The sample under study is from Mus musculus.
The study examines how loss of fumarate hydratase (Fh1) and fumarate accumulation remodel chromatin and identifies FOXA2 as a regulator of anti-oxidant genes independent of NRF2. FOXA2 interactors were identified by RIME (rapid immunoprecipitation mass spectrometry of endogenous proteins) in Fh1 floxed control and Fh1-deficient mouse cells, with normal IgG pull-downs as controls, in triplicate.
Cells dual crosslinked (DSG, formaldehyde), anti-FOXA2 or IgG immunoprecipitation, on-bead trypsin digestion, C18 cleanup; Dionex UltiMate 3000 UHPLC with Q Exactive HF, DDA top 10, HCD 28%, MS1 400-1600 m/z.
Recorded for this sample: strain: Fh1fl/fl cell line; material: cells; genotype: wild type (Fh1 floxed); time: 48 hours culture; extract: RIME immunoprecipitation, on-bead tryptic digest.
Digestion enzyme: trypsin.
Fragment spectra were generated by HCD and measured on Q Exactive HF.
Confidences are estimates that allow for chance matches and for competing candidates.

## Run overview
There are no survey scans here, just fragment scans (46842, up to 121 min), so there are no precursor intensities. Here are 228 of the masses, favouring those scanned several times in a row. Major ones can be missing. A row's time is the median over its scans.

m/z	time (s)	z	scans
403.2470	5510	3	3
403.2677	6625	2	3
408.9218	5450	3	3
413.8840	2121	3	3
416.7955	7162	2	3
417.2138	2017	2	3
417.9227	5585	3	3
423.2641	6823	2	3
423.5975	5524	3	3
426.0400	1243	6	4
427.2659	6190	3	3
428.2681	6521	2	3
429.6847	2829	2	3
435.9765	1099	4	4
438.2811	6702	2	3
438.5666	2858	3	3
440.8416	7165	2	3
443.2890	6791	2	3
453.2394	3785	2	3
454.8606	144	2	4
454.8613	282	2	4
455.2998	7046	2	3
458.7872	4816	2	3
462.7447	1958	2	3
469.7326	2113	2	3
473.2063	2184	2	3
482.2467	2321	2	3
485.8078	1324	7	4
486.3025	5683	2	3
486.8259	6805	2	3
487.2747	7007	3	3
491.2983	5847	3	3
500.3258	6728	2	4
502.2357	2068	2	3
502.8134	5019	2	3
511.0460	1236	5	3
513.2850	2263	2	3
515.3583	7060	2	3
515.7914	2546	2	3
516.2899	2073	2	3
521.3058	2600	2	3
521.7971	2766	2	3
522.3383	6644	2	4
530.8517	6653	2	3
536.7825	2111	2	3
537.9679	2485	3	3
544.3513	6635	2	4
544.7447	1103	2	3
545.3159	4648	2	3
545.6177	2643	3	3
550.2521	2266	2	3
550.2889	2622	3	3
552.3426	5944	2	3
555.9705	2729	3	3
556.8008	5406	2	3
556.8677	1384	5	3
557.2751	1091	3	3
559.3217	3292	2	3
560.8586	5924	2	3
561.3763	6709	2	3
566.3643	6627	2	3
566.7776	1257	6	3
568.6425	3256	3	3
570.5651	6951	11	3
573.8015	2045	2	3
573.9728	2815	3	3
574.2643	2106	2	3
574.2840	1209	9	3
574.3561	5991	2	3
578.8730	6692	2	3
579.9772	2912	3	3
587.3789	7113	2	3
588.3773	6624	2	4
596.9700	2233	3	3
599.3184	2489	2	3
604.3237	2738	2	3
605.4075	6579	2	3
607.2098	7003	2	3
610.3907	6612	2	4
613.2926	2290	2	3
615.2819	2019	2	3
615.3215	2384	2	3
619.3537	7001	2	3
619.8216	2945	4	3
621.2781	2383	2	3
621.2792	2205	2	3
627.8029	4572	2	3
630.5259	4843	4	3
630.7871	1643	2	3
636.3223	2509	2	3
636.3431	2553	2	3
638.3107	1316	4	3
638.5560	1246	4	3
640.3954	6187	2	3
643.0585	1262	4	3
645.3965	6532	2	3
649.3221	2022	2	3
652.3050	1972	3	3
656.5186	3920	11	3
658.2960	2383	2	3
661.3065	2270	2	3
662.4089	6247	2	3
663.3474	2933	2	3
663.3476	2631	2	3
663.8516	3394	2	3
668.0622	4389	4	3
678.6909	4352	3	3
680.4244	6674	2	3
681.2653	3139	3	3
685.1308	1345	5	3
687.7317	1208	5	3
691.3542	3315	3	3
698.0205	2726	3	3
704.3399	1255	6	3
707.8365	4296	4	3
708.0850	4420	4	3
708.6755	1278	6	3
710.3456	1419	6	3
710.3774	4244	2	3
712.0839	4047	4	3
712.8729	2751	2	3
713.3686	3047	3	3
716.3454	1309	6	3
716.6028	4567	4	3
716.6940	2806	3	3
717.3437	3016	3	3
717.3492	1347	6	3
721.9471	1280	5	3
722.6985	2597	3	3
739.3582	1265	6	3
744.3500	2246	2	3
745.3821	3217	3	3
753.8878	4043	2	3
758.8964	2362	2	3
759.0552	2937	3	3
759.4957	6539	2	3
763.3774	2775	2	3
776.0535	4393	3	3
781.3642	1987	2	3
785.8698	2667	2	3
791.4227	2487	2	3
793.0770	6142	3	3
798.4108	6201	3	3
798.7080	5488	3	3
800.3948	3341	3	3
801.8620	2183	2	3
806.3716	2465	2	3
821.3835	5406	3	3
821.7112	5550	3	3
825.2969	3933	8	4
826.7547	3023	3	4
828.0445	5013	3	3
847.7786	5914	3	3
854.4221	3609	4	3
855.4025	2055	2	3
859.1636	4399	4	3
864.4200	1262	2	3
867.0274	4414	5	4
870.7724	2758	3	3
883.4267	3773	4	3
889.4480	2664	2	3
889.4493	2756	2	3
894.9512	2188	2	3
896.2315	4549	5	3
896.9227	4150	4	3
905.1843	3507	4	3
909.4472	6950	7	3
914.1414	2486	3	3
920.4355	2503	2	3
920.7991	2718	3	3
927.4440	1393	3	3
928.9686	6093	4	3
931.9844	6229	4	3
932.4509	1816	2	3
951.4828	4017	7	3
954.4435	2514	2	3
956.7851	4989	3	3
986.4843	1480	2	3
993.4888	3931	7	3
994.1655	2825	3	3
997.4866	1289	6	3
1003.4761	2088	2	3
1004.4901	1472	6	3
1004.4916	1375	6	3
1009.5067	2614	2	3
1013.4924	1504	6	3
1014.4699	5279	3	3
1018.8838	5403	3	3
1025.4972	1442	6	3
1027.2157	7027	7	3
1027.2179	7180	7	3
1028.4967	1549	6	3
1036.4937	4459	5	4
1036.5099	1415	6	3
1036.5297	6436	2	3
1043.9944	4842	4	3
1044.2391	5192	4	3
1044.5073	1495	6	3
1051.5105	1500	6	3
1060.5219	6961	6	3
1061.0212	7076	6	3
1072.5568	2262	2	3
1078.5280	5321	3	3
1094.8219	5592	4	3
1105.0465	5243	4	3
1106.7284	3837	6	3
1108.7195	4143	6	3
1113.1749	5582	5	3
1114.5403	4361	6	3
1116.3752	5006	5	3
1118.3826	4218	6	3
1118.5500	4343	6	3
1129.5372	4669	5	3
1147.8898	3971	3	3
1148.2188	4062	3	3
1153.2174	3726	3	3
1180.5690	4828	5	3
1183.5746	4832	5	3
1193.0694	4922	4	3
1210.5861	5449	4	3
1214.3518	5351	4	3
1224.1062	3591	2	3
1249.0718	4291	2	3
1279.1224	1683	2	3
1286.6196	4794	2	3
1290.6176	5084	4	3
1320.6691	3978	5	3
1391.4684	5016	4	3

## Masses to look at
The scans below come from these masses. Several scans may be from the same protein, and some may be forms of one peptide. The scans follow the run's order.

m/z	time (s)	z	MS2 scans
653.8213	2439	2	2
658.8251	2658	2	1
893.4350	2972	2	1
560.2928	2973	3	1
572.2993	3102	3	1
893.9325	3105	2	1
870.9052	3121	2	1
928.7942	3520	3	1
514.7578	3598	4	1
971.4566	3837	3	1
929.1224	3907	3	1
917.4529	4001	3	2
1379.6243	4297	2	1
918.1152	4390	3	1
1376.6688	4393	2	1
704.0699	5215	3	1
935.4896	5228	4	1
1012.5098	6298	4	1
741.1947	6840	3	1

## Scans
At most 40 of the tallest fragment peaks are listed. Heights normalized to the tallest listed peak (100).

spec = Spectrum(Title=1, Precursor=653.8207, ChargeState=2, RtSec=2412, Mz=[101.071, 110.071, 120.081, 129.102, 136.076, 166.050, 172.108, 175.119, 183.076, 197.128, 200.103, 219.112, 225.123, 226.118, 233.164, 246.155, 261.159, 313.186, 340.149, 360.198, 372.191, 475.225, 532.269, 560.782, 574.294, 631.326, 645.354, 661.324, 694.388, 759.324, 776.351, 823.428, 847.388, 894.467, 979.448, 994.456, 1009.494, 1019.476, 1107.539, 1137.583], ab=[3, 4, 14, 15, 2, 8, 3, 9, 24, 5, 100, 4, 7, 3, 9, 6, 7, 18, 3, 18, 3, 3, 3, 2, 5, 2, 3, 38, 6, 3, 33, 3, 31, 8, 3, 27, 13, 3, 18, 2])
Top candidate: AQIFAN[Deamidated]SVDNAR
Match confidence: 0.99
Peak annotations: imm Q at 101.071 | imm F at 120.081 | a2 at 172.108 | y1 at 175.119 | b2-NH3 at 183.076 | b2 at 200.103 | int(FA) at 219.112 | int(IF-CO) at 233.164 | y2 at 246.155 | int(IF) at 261.159 | b3 at 313.186 | y3 at 360.198 | y4 at 475.225 | y5 at 574.294 | y6 at 661.324 | y7-NH3 at 759.324 | y7 at 776.351 | y8 at 847.388 | y9 at 994.456 | y10 at 1107.539

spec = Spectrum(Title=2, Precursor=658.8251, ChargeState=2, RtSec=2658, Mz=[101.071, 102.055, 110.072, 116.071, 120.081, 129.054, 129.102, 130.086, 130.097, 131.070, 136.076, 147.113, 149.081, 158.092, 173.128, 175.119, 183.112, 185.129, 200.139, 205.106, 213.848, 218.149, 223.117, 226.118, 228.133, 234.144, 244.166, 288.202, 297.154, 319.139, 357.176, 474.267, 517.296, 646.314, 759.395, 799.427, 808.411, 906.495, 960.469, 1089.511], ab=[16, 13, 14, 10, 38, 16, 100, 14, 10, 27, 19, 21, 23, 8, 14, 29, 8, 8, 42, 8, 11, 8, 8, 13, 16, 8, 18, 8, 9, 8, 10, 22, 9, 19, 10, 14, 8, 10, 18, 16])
Top candidate: NLENSLGDVEAR
Match confidence: 0.99
Peak annotations: imm E at 102.055 | y1-NH3 at 158.092 | y1 at 175.119 | a2 at 200.139 | b2 at 228.133 | b3 at 357.176 | y4 at 474.267 | y6 at 646.314 | y7 at 759.395 | y9 at 960.469 | y10 at 1089.511

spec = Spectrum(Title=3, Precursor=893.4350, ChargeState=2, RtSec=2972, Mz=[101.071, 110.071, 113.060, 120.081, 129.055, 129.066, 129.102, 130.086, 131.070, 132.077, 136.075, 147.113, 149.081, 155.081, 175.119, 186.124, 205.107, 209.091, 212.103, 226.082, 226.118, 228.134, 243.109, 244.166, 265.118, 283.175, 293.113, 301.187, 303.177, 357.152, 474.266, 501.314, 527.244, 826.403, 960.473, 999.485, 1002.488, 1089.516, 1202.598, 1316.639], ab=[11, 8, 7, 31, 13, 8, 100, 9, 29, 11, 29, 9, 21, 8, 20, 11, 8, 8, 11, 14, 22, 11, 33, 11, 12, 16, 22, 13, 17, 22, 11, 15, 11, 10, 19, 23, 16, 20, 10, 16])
Compared with scan 2, this peptide measures about 469.22 Da heavier. Recurring here: scan 2's y1, y4, y9 and y10. Shifted by that mass: that scan's b3 to 826.403 (b7 here).
Top candidate: NQNINLENSLGDVEAR
Match confidence: 0.99
Peak annotations: imm Q at 101.071 | y1 at 175.119 | b2-NH3 at 226.082 | b2 at 243.109 | b3 at 357.152 | y4 at 474.266 | b7 at 826.403 | y9 at 960.473 | y10 at 1089.516 | y11 at 1202.598 | y12 at 1316.639

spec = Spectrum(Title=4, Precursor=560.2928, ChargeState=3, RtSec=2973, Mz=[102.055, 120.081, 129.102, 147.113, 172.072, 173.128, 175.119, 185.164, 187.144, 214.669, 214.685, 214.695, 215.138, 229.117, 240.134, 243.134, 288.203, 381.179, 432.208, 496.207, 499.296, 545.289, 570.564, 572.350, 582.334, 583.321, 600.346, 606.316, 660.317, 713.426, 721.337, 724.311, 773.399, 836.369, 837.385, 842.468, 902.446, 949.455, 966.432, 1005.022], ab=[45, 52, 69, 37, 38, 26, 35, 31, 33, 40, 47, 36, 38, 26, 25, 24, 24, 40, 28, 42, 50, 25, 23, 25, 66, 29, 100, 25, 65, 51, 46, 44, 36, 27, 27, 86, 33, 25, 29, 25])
Top candidate: RTLQTLEIDLDSM[Oxidation]K
Match confidence: 0.99
Peak annotations: imm E at 102.055 | y1-H2O at 129.102 | y1 at 147.113 | y3 at 381.179 | y4-CH4SO at 432.208 | y4 at 496.207 | b4 at 499.296 | y5-CH4SO at 545.289 | a5 at 572.350 | b5-H2O at 582.334 | b5-NH3 at 583.321 | b5 at 600.346 | y6-CH4SO at 660.317 | b6 at 713.426 | y6 at 724.311 | y7-CH4SO at 773.399 | y7 at 837.385 | b7 at 842.468 | y8-CH4SO at 902.446 | y8 at 966.432

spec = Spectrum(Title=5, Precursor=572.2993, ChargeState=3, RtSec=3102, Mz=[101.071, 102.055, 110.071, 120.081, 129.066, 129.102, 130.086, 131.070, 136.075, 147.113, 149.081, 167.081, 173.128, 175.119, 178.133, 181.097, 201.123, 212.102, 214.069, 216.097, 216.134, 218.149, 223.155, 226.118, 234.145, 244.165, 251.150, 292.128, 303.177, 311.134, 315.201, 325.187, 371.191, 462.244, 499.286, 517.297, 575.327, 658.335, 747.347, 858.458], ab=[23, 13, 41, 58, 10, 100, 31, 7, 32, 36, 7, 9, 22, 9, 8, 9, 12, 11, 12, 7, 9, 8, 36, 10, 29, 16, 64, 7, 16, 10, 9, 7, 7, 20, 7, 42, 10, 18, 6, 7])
Top candidate: EAQIASSGLTVEVDAPK
Match confidence: 0.90
Peak annotations: imm Q at 101.071 | a1 at 102.055 | y1-H2O at 129.102 | y1-NH3 at 130.086 | y1 at 147.113 | y2 at 244.165 | b3-H2O at 311.134 | y3 at 315.201 | y6 at 658.335 | y8 at 858.458

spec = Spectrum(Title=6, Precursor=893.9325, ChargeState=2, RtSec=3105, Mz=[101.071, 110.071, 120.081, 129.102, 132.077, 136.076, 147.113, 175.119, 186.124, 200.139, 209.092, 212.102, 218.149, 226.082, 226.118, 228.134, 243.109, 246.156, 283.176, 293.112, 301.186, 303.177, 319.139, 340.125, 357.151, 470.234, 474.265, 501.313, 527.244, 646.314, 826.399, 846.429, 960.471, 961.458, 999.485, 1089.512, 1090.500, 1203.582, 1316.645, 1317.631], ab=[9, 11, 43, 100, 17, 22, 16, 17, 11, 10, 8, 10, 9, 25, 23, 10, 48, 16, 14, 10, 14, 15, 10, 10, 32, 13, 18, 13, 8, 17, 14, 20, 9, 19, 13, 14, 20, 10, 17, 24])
Compared with scan 3, the neutral mass is about 1.00 Da heavier. Shared peaks include that scan's b2, b3, b7, y1 and y4. Shifted by that mass: scan 3's y9 to 961.458, y10 to 1090.500, y11 to 1203.582, y12 to 1317.631.
Top candidate: NQNINLEN[Deamidated]SLGDVEAR
Match confidence: 0.98
Peak annotations: imm Q at 101.071 | y1 at 175.119 | int(NI-CO) at 200.139 | b2-NH3 at 226.082 | int(NI) at 228.134 | b2 at 243.109 | y2 at 246.156 | b3-NH3 at 340.125 | b3 at 357.151 | b4 at 470.234 | y4 at 474.265 | y6 at 646.314 | b7 at 826.399 | y8 at 846.429 | y9 at 961.458 | y10 at 1090.500 | y11 at 1203.582 | y12 at 1317.631

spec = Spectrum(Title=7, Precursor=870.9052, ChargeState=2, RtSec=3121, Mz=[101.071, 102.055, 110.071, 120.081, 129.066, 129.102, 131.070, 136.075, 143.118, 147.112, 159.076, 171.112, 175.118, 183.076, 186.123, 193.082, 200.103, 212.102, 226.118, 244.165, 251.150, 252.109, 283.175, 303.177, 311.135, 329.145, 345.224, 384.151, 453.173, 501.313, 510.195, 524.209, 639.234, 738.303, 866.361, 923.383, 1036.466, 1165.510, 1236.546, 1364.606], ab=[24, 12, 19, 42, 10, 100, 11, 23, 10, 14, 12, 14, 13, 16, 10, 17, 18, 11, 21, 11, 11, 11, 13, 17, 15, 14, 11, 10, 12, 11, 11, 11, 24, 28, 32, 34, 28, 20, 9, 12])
Top candidate: NHEEEVQGLEAQIASS
Match confidence: 0.99
Peak annotations: imm Q at 101.071 | imm E at 102.055 | imm H at 110.071 | y2 at 193.082 | b2 at 252.109 | int(EAQ-H2O) at 311.135 | int(EAQ) at 329.145 | b4 at 510.195 | b5 at 639.234 | b6 at 738.303 | b7 at 866.361 | b8 at 923.383 | b9 at 1036.466 | b10 at 1165.510 | b11 at 1236.546 | b12 at 1364.606

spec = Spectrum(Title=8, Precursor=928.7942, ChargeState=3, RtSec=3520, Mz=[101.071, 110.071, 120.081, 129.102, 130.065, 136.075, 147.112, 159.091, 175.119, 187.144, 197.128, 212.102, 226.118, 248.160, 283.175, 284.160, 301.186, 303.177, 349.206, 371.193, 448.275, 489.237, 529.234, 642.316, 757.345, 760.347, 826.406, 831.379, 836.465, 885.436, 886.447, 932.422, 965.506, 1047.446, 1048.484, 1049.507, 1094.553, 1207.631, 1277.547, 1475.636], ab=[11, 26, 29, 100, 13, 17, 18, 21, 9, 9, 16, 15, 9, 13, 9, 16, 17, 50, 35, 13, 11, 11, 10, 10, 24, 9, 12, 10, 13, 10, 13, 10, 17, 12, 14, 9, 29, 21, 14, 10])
Top candidate: NREELDKYWSQQIEESTTVVTTK
Match confidence: 0.99
Peak annotations: imm Q at 101.071 | y1-H2O at 129.102 | imm Y at 136.075 | y1 at 147.112 | imm W at 159.091 | y2 at 248.160 | y3 at 349.206 | int(QIE) at 371.193 | y4 at 448.275 | b4 at 529.234 | b5 at 642.316 | b6 at 757.345 | y8 at 836.465 | b7 at 885.436 | y9 at 965.506 | y10 at 1094.553 | y11 at 1207.631

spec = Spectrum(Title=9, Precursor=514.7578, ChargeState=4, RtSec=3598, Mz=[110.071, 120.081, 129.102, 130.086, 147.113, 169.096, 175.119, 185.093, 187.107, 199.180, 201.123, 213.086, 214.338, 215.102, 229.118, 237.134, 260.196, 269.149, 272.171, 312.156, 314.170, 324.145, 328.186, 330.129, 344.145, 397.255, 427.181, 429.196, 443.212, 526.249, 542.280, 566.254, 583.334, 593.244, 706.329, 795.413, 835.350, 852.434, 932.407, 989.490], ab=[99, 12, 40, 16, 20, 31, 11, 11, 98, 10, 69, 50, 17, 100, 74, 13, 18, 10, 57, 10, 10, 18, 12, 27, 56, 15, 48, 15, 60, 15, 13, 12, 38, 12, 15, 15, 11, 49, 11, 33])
Top candidate: VDIDVPDVDVHGPDWHLK
Match confidence: 0.99
Peak annotations: imm H at 110.071 | y1-H2O at 129.102 | y1-NH3 at 130.086 | y1 at 147.113 | int(PD-CO) at 185.093 | a2 at 187.107 | int(DI-CO) at 201.123 | int(PD) at 213.086 | b2 at 215.102 | int(DI) at 229.118 | int(VH) at 237.134 | y2 at 260.196 | int(DVP) at 312.156 | int(VDV) at 314.170 | int(WH) at 324.145 | b3 at 328.186 | int(DVD) at 330.129 | int(DID) at 344.145 | y3 at 397.255 | int(DVPD) at 427.181 | int(DVDV) at 429.196 | b4 at 443.212 | int(PDVDV) at 526.249 | b5 at 542.280 | y4 at 583.334 | y6 at 795.413 | y7 at 852.434 | y8 at 989.490

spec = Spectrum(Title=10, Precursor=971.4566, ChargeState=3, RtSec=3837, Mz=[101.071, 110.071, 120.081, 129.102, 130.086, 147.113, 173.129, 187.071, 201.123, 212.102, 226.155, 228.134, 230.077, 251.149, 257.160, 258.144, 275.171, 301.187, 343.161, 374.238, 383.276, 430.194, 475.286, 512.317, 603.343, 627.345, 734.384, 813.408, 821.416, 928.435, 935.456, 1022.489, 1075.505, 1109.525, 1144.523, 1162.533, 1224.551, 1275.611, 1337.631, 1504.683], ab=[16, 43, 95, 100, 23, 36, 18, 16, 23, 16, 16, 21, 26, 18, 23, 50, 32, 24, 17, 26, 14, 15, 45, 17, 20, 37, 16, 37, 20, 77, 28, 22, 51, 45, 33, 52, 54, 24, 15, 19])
Top candidate: RLLEDGEDFSLNDALDSSNSMQTVQK
Match confidence: 0.99
Peak annotations: imm Q at 101.071 | imm F at 120.081 | y1-H2O at 129.102 | y1-NH3 at 130.086 | y1 at 147.113 | int(SL-CO) at 173.129 | int(GE) at 187.071 | int(SL) at 201.123 | int(LN) at 228.134 | int(ND) at 230.077 | y2-H2O at 257.160 | y2-NH3 at 258.144 | y2 at 275.171 | int(LND) at 343.161 | y3 at 374.238 | b3 at 383.276 | int(SLND) at 430.194 | y4 at 475.286 | b4 at 512.317 | y5 at 603.343 | b5 at 627.345 | y6 at 734.384 | b7 at 813.408 | y7 at 821.416 | b8 at 928.435 | y8 at 935.456 | y9 at 1022.489 | b9 at 1075.505 | y10 at 1109.525 | b10-H2O at 1144.523 | b10 at 1162.533 | y11 at 1224.551 | b11 at 1275.611 | y12 at 1337.631 | b13 at 1504.683

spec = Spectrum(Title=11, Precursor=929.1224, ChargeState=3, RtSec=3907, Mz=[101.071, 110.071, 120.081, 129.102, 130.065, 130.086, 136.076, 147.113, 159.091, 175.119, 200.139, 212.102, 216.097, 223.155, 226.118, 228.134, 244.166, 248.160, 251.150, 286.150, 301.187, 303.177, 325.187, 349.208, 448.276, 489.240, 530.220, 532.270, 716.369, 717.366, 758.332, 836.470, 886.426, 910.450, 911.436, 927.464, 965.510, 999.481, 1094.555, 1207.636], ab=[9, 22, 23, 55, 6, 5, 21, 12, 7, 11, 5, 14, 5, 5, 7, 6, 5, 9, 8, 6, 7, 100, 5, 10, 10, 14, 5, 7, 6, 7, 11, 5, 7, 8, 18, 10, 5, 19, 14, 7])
Relative to scan 8, the neutral mass is about 0.98 Da heavier. The peaks in common include scan 8's y1, y2, y3, y4, y8, y9, y10 and y11. Shifted by that mass: that scan's b4 to 530.220, b6 to 758.332, b7 to 886.426.
Top candidate: N[Deamidated]REELDKYWSQQIEESTTVVTTK
Match confidence: 0.95
Peak annotations: imm Q at 101.071 | y1-H2O at 129.102 | y1-NH3 at 130.086 | imm Y at 136.076 | y1 at 147.113 | imm W at 159.091 | y2 at 248.160 | y3 at 349.208 | y4 at 448.276 | b4 at 530.220 | b6 at 758.332 | y8 at 836.470 | b7 at 886.426 | y9 at 965.510 | y10 at 1094.555 | y11 at 1207.636

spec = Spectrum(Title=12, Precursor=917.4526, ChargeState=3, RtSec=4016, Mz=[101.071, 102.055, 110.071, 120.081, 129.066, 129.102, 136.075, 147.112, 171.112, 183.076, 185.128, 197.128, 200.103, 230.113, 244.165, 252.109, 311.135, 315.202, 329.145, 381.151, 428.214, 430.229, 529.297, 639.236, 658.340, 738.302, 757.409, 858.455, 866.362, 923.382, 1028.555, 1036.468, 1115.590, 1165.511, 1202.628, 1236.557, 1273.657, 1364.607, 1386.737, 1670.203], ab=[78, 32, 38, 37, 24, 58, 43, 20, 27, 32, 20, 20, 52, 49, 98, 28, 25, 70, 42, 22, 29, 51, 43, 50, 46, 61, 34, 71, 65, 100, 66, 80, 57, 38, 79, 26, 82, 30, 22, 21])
Relative to scan 7, this peptide measures about 1009.54 Da heavier. The peaks in common include scan 7's b5, b6, b7, b8, b9, b10, b11 and b12. Moved by the same mass: that scan's y2 to 1202.628 (y12 here).
Top candidate: NHEEEVQGLEAQIASSGLTVEVDAPK
Match confidence: 0.99
Peak annotations: imm Q at 101.071 | imm E at 102.055 | imm H at 110.071 | y1-H2O at 129.102 | y1 at 147.112 | int(GL) at 171.112 | int(IA) at 185.128 | int(AQ) at 200.103 | y2 at 244.165 | b2 at 252.109 | int(EAQ-H2O) at 311.135 | y3 at 315.202 | int(EAQ) at 329.145 | b3 at 381.151 | int(QGLE) at 428.214 | y4 at 430.229 | y5 at 529.297 | b5 at 639.236 | y6 at 658.340 | b6 at 738.302 | y7 at 757.409 | y8 at 858.455 | b7 at 866.362 | b8 at 923.382 | y10 at 1028.555 | b9 at 1036.468 | y11 at 1115.590 | b10 at 1165.511 | y12 at 1202.628 | b11 at 1236.557 | y13 at 1273.657 | b12 at 1364.607 | y14 at 1386.737

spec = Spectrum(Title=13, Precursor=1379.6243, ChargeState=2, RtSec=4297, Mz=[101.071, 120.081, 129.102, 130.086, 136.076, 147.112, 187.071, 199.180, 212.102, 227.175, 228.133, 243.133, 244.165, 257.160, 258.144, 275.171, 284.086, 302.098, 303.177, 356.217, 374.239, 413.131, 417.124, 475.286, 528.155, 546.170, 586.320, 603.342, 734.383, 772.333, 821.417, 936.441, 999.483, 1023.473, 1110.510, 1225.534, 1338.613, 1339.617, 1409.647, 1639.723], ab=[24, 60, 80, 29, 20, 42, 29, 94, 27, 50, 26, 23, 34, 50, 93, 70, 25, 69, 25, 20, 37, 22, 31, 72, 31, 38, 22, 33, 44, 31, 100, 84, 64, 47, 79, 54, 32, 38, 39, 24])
Top candidate: LLEDGEDFSLNDALDSSN[Deamidated]SMQTVQK as its M+1 isotope
Match confidence: 0.60
Close rivals: LLEDGEDFSLN[Deamidated]DALDSSN[Deamidated]SMQTVQK (prob. 0.30)
The extra dalton could be deamidation or an isotope peak.
Peak annotations (top candidate): imm Q at 101.071 | imm F at 120.081 | y1-H2O at 129.102 | y1-NH3 at 130.086 | y1 at 147.112 | int(GE) at 187.071 | a2 at 199.180 | b2 at 227.175 | int(LN) at 228.133 | int(LE) at 243.133 | y2-H2O at 257.160 | y2-NH3 at 258.144 | y2 at 275.171 | int(EDG-H2O) at 284.086 | int(EDG) at 302.098 | b3 at 356.217 | y3 at 374.239 | int(DGED) at 417.124 | y4 at 475.286 | y5-NH3 at 586.320 | y5 at 603.342 | y6 at 734.383 | b7 at 772.333 | y7 at 821.417 | y8 at 936.441 | y9 at 1023.473 | y10 at 1110.510 | y11 at 1225.534 | y12 at 1338.613 | y12 isotope at 1339.617 | y13 at 1409.647

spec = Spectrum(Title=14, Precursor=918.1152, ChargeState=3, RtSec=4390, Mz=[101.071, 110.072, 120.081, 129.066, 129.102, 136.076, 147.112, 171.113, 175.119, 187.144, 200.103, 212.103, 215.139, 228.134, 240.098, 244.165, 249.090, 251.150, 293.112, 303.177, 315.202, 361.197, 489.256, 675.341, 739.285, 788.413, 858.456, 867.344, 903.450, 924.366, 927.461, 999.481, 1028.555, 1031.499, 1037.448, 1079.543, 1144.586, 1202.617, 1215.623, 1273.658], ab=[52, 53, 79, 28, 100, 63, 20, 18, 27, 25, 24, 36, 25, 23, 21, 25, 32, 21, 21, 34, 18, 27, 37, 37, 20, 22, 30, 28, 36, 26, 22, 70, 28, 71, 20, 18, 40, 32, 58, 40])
Top candidate: N[Deamidated]HEEEVQGLEAQIASSGLTVEVDAPK as its M+1 isotope
Match confidence: 0.85
Peak annotations: imm Q at 101.071 | imm H at 110.072 | y1-H2O at 129.102 | y1 at 147.112 | y2 at 244.165 | y3 at 315.202 | b6 at 739.285 | y8 at 858.456 | b7 at 867.344 | b8 at 924.366 | y10 at 1028.555 | b9 at 1037.448 | y12 at 1202.617 | y13 at 1273.658

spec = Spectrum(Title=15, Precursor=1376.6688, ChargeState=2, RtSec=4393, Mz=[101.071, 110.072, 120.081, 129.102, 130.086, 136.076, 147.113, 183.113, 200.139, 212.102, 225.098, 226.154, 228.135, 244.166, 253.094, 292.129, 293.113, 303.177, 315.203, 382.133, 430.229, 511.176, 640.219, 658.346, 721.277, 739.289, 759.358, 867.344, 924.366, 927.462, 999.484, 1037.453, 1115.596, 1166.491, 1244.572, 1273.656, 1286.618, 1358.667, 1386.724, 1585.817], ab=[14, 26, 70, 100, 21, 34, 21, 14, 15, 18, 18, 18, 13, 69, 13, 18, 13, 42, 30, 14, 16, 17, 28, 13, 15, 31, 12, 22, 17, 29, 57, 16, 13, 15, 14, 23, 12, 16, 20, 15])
Top candidate: N[Deamidated]HEEEVQGLEAQIASSGLTVEVDAPK as its M+1 isotope
Match confidence: 0.90
Peak annotations: imm Q at 101.071 | imm H at 110.072 | y1-H2O at 129.102 | y1-NH3 at 130.086 | y1 at 147.113 | int(VQ-CO) at 200.139 | a2 at 225.098 | y2-H2O at 226.154 | int(VQ) at 228.135 | y2 at 244.166 | b2 at 253.094 | y3 at 315.203 | b3 at 382.133 | y4 at 430.229 | b4 at 511.176 | b5 at 640.219 | y6 at 658.346 | b6-H2O at 721.277 | b6 at 739.289 | b7 at 867.344 | b8 at 924.366 | b9 at 1037.453 | y11 at 1115.596 | b10 at 1166.491 | y13 at 1273.656 | y14 at 1386.724 | y16 at 1585.817

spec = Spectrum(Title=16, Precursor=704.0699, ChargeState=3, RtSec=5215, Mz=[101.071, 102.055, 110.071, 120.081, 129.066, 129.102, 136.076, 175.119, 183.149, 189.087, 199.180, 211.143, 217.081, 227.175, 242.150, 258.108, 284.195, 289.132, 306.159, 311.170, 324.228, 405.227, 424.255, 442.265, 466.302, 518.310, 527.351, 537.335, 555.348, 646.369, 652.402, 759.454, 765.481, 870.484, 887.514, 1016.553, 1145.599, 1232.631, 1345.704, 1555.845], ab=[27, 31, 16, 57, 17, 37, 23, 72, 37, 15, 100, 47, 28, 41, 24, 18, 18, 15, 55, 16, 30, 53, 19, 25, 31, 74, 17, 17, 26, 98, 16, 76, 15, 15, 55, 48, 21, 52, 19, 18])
Top candidate: LLGASLPLLSEEQLQLVMR
Match confidence: 0.99
Peak annotations: imm Q at 101.071 | imm E at 102.055 | int(GA) at 129.066 | y1 at 175.119 | int(LP-CO) at 183.149 | int(SE-CO) at 189.087 | a2 at 199.180 | int(LP) at 211.143 | int(SE) at 217.081 | b2 at 227.175 | int(QL) at 242.150 | int(EQ) at 258.108 | b3 at 284.195 | y2-NH3 at 289.132 | y2 at 306.159 | int(LPL) at 324.228 | y3 at 405.227 | b5-H2O at 424.255 | b5 at 442.265 | y4 at 518.310 | a6 at 527.351 | b6-H2O at 537.335 | b6 at 555.348 | y5 at 646.369 | b7 at 652.402 | y6 at 759.454 | b8 at 765.481 | y7-NH3 at 870.484 | y7 at 887.514 | y8 at 1016.553 | y9 at 1145.599 | y10 at 1232.631 | y11 at 1345.704 | y13 at 1555.845

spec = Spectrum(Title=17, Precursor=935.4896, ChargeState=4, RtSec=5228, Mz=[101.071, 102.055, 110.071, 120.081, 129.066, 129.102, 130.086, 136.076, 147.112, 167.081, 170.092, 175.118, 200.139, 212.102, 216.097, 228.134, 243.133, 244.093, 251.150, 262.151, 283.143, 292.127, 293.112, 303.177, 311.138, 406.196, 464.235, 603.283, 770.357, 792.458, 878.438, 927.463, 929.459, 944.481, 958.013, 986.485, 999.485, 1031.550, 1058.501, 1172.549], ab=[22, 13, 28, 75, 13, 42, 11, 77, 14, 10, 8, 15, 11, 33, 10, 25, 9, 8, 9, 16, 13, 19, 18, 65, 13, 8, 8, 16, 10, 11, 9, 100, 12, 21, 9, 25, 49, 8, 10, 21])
Top candidate: QGFDLNIPGGEIDTSLKAPDVDVSVAGPDAALKAEVK as its M+2 isotope
Match confidence: 0.35
Close rivals: QGFDLN[Deamidated]IPGGEIDTSLKAPDVDVSVAGPDAALKAEVK as its M+1 isotope (prob. 0.05)
The extra dalton could be deamidation or an isotope peak.
Peak annotations (top candidate): a1 at 101.071 | imm E at 102.055 | imm F at 120.081 | y1-H2O at 129.102 | y1-NH3 at 130.086 | y1 at 147.112 | b10 at 999.485 | y21-H2O++ at 1031.550

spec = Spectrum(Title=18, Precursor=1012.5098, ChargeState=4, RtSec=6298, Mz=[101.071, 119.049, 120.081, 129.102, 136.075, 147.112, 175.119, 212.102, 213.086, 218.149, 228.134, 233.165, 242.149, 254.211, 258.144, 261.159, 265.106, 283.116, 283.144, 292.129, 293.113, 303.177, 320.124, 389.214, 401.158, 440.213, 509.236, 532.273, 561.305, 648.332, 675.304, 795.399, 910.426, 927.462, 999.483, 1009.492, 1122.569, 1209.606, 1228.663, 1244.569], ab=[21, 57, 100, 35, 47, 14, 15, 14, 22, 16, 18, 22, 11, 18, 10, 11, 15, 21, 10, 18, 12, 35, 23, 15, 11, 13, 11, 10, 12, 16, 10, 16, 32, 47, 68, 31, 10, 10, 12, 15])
Top candidate: FLNAEALQSYVAWLRDMFLQPDLNSLVDFSTANQK as its M+2 isotope
Match confidence: 0.65
Close rivals: FLN[Deamidated]AEALQSYVAWLRDMFLQPDLNSLVDFSTANQK as its M+1 isotope (prob. 0.10); FLNAEALQSYVAWLRDMFLQPDLN[Deamidated]SLVDFSTANQK as its M+1 isotope (prob. 0.10)
The extra dalton could be deamidation or an isotope peak.
Peak annotations (top candidate): imm Q at 101.071 | imm F at 120.081 | y1-H2O at 129.102 | imm Y at 136.075 | y1 at 147.112 | a2 at 233.165 | y2-NH3 at 258.144 | b2 at 261.159 | y3 at 389.214 | int(PDLN) at 440.213 | y5 at 561.305 | y6 at 648.332 | y7 at 795.399 | y8 at 910.426 | y9 at 1009.492 | y10 at 1122.569 | y11 at 1209.606

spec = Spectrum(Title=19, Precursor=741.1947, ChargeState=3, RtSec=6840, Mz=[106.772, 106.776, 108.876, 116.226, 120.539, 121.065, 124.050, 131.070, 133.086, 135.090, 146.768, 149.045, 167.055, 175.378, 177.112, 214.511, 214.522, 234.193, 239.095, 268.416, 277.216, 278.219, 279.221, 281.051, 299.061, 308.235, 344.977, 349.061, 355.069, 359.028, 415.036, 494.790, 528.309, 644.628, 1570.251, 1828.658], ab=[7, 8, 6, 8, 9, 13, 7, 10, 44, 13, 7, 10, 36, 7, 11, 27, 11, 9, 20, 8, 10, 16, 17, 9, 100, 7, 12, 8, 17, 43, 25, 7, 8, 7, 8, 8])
Top candidate: no reliable match

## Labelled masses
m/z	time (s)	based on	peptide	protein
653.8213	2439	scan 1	AQIFAN[Deamidated]SVDNAR	Krt18 (or a close relative)
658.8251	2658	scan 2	NLENSLGDVEAR	Krt18 (or a close relative)
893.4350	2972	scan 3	NQNINLENSLGDVEAR	Krt18 (or a close relative)
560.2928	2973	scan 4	RTLQTLEIDLDSM[Oxidation]K	Krt18 (or a close relative)
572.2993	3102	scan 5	EAQIASSGLTVEVDAPK	Krt18 (or a close relative)
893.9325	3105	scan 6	NQNINLEN[Deamidated]SLGDVEAR	Krt18 (or a close relative)
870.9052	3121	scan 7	NHEEEVQGLEAQIASS	Krt18 (or a close relative)
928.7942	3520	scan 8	NREELDKYWSQQIEESTTVVTTK	Krt18 (or a close relative)
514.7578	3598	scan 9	VDIDVPDVDVHGPDWHLK	Ahnak
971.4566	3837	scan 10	RLLEDGEDFSLNDALDSSNSMQTVQK	Krt18 (or a close relative)
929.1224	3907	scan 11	N[Deamidated]REELDKYWSQQIEESTTVVTTK	Krt18 (or a close relative)
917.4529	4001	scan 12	NHEEEVQGLEAQIASSGLTVEVDAPK	Krt18 (or a close relative)
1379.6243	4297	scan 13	LLEDGEDFSLNDALDSSN[Deamidated]SMQTVQK as its M+1 isotope (uncertain)	Krt18 (or a close relative)
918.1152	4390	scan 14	N[Deamidated]HEEEVQGLEAQIASSGLTVEVDAPK as its M+1 isotope	Krt18 (or a close relative)
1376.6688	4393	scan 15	N[Deamidated]HEEEVQGLEAQIASSGLTVEVDAPK as its M+1 isotope	Krt18 (or a close relative)
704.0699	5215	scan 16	LLGASLPLLSEEQLQLVMR	Mybbp1a
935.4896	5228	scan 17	QGFDLNIPGGEIDTSLKAPDVDVSVAGPDAALKAEVK as its M+2 isotope (only a guess)	Ahnak, if the peptide is right
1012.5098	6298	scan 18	FLNAEALQSYVAWLRDMFLQPDLNSLVDFSTANQK as its M+2 isotope (uncertain)	Mybbp1a
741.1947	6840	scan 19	unlabelled	-

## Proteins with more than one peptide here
- Scans 1, 2, 3, 4, 5, 6, 7, 8, 10, 11, 12, 13, 14 and 15: 10 peptides of Keratin, type I cytoskeletal 18 (Krt18, P05784). These scans cover residues 131-142, 209-234, 256-278, 294-323 and 375-400 of its 423 residues.
- Scans 16 and 18: 2 peptides of Myb-binding protein 1A (Mybbp1a, Q7TPV4). These scans cover residues 306-324 and 395-429 of its 1344 residues.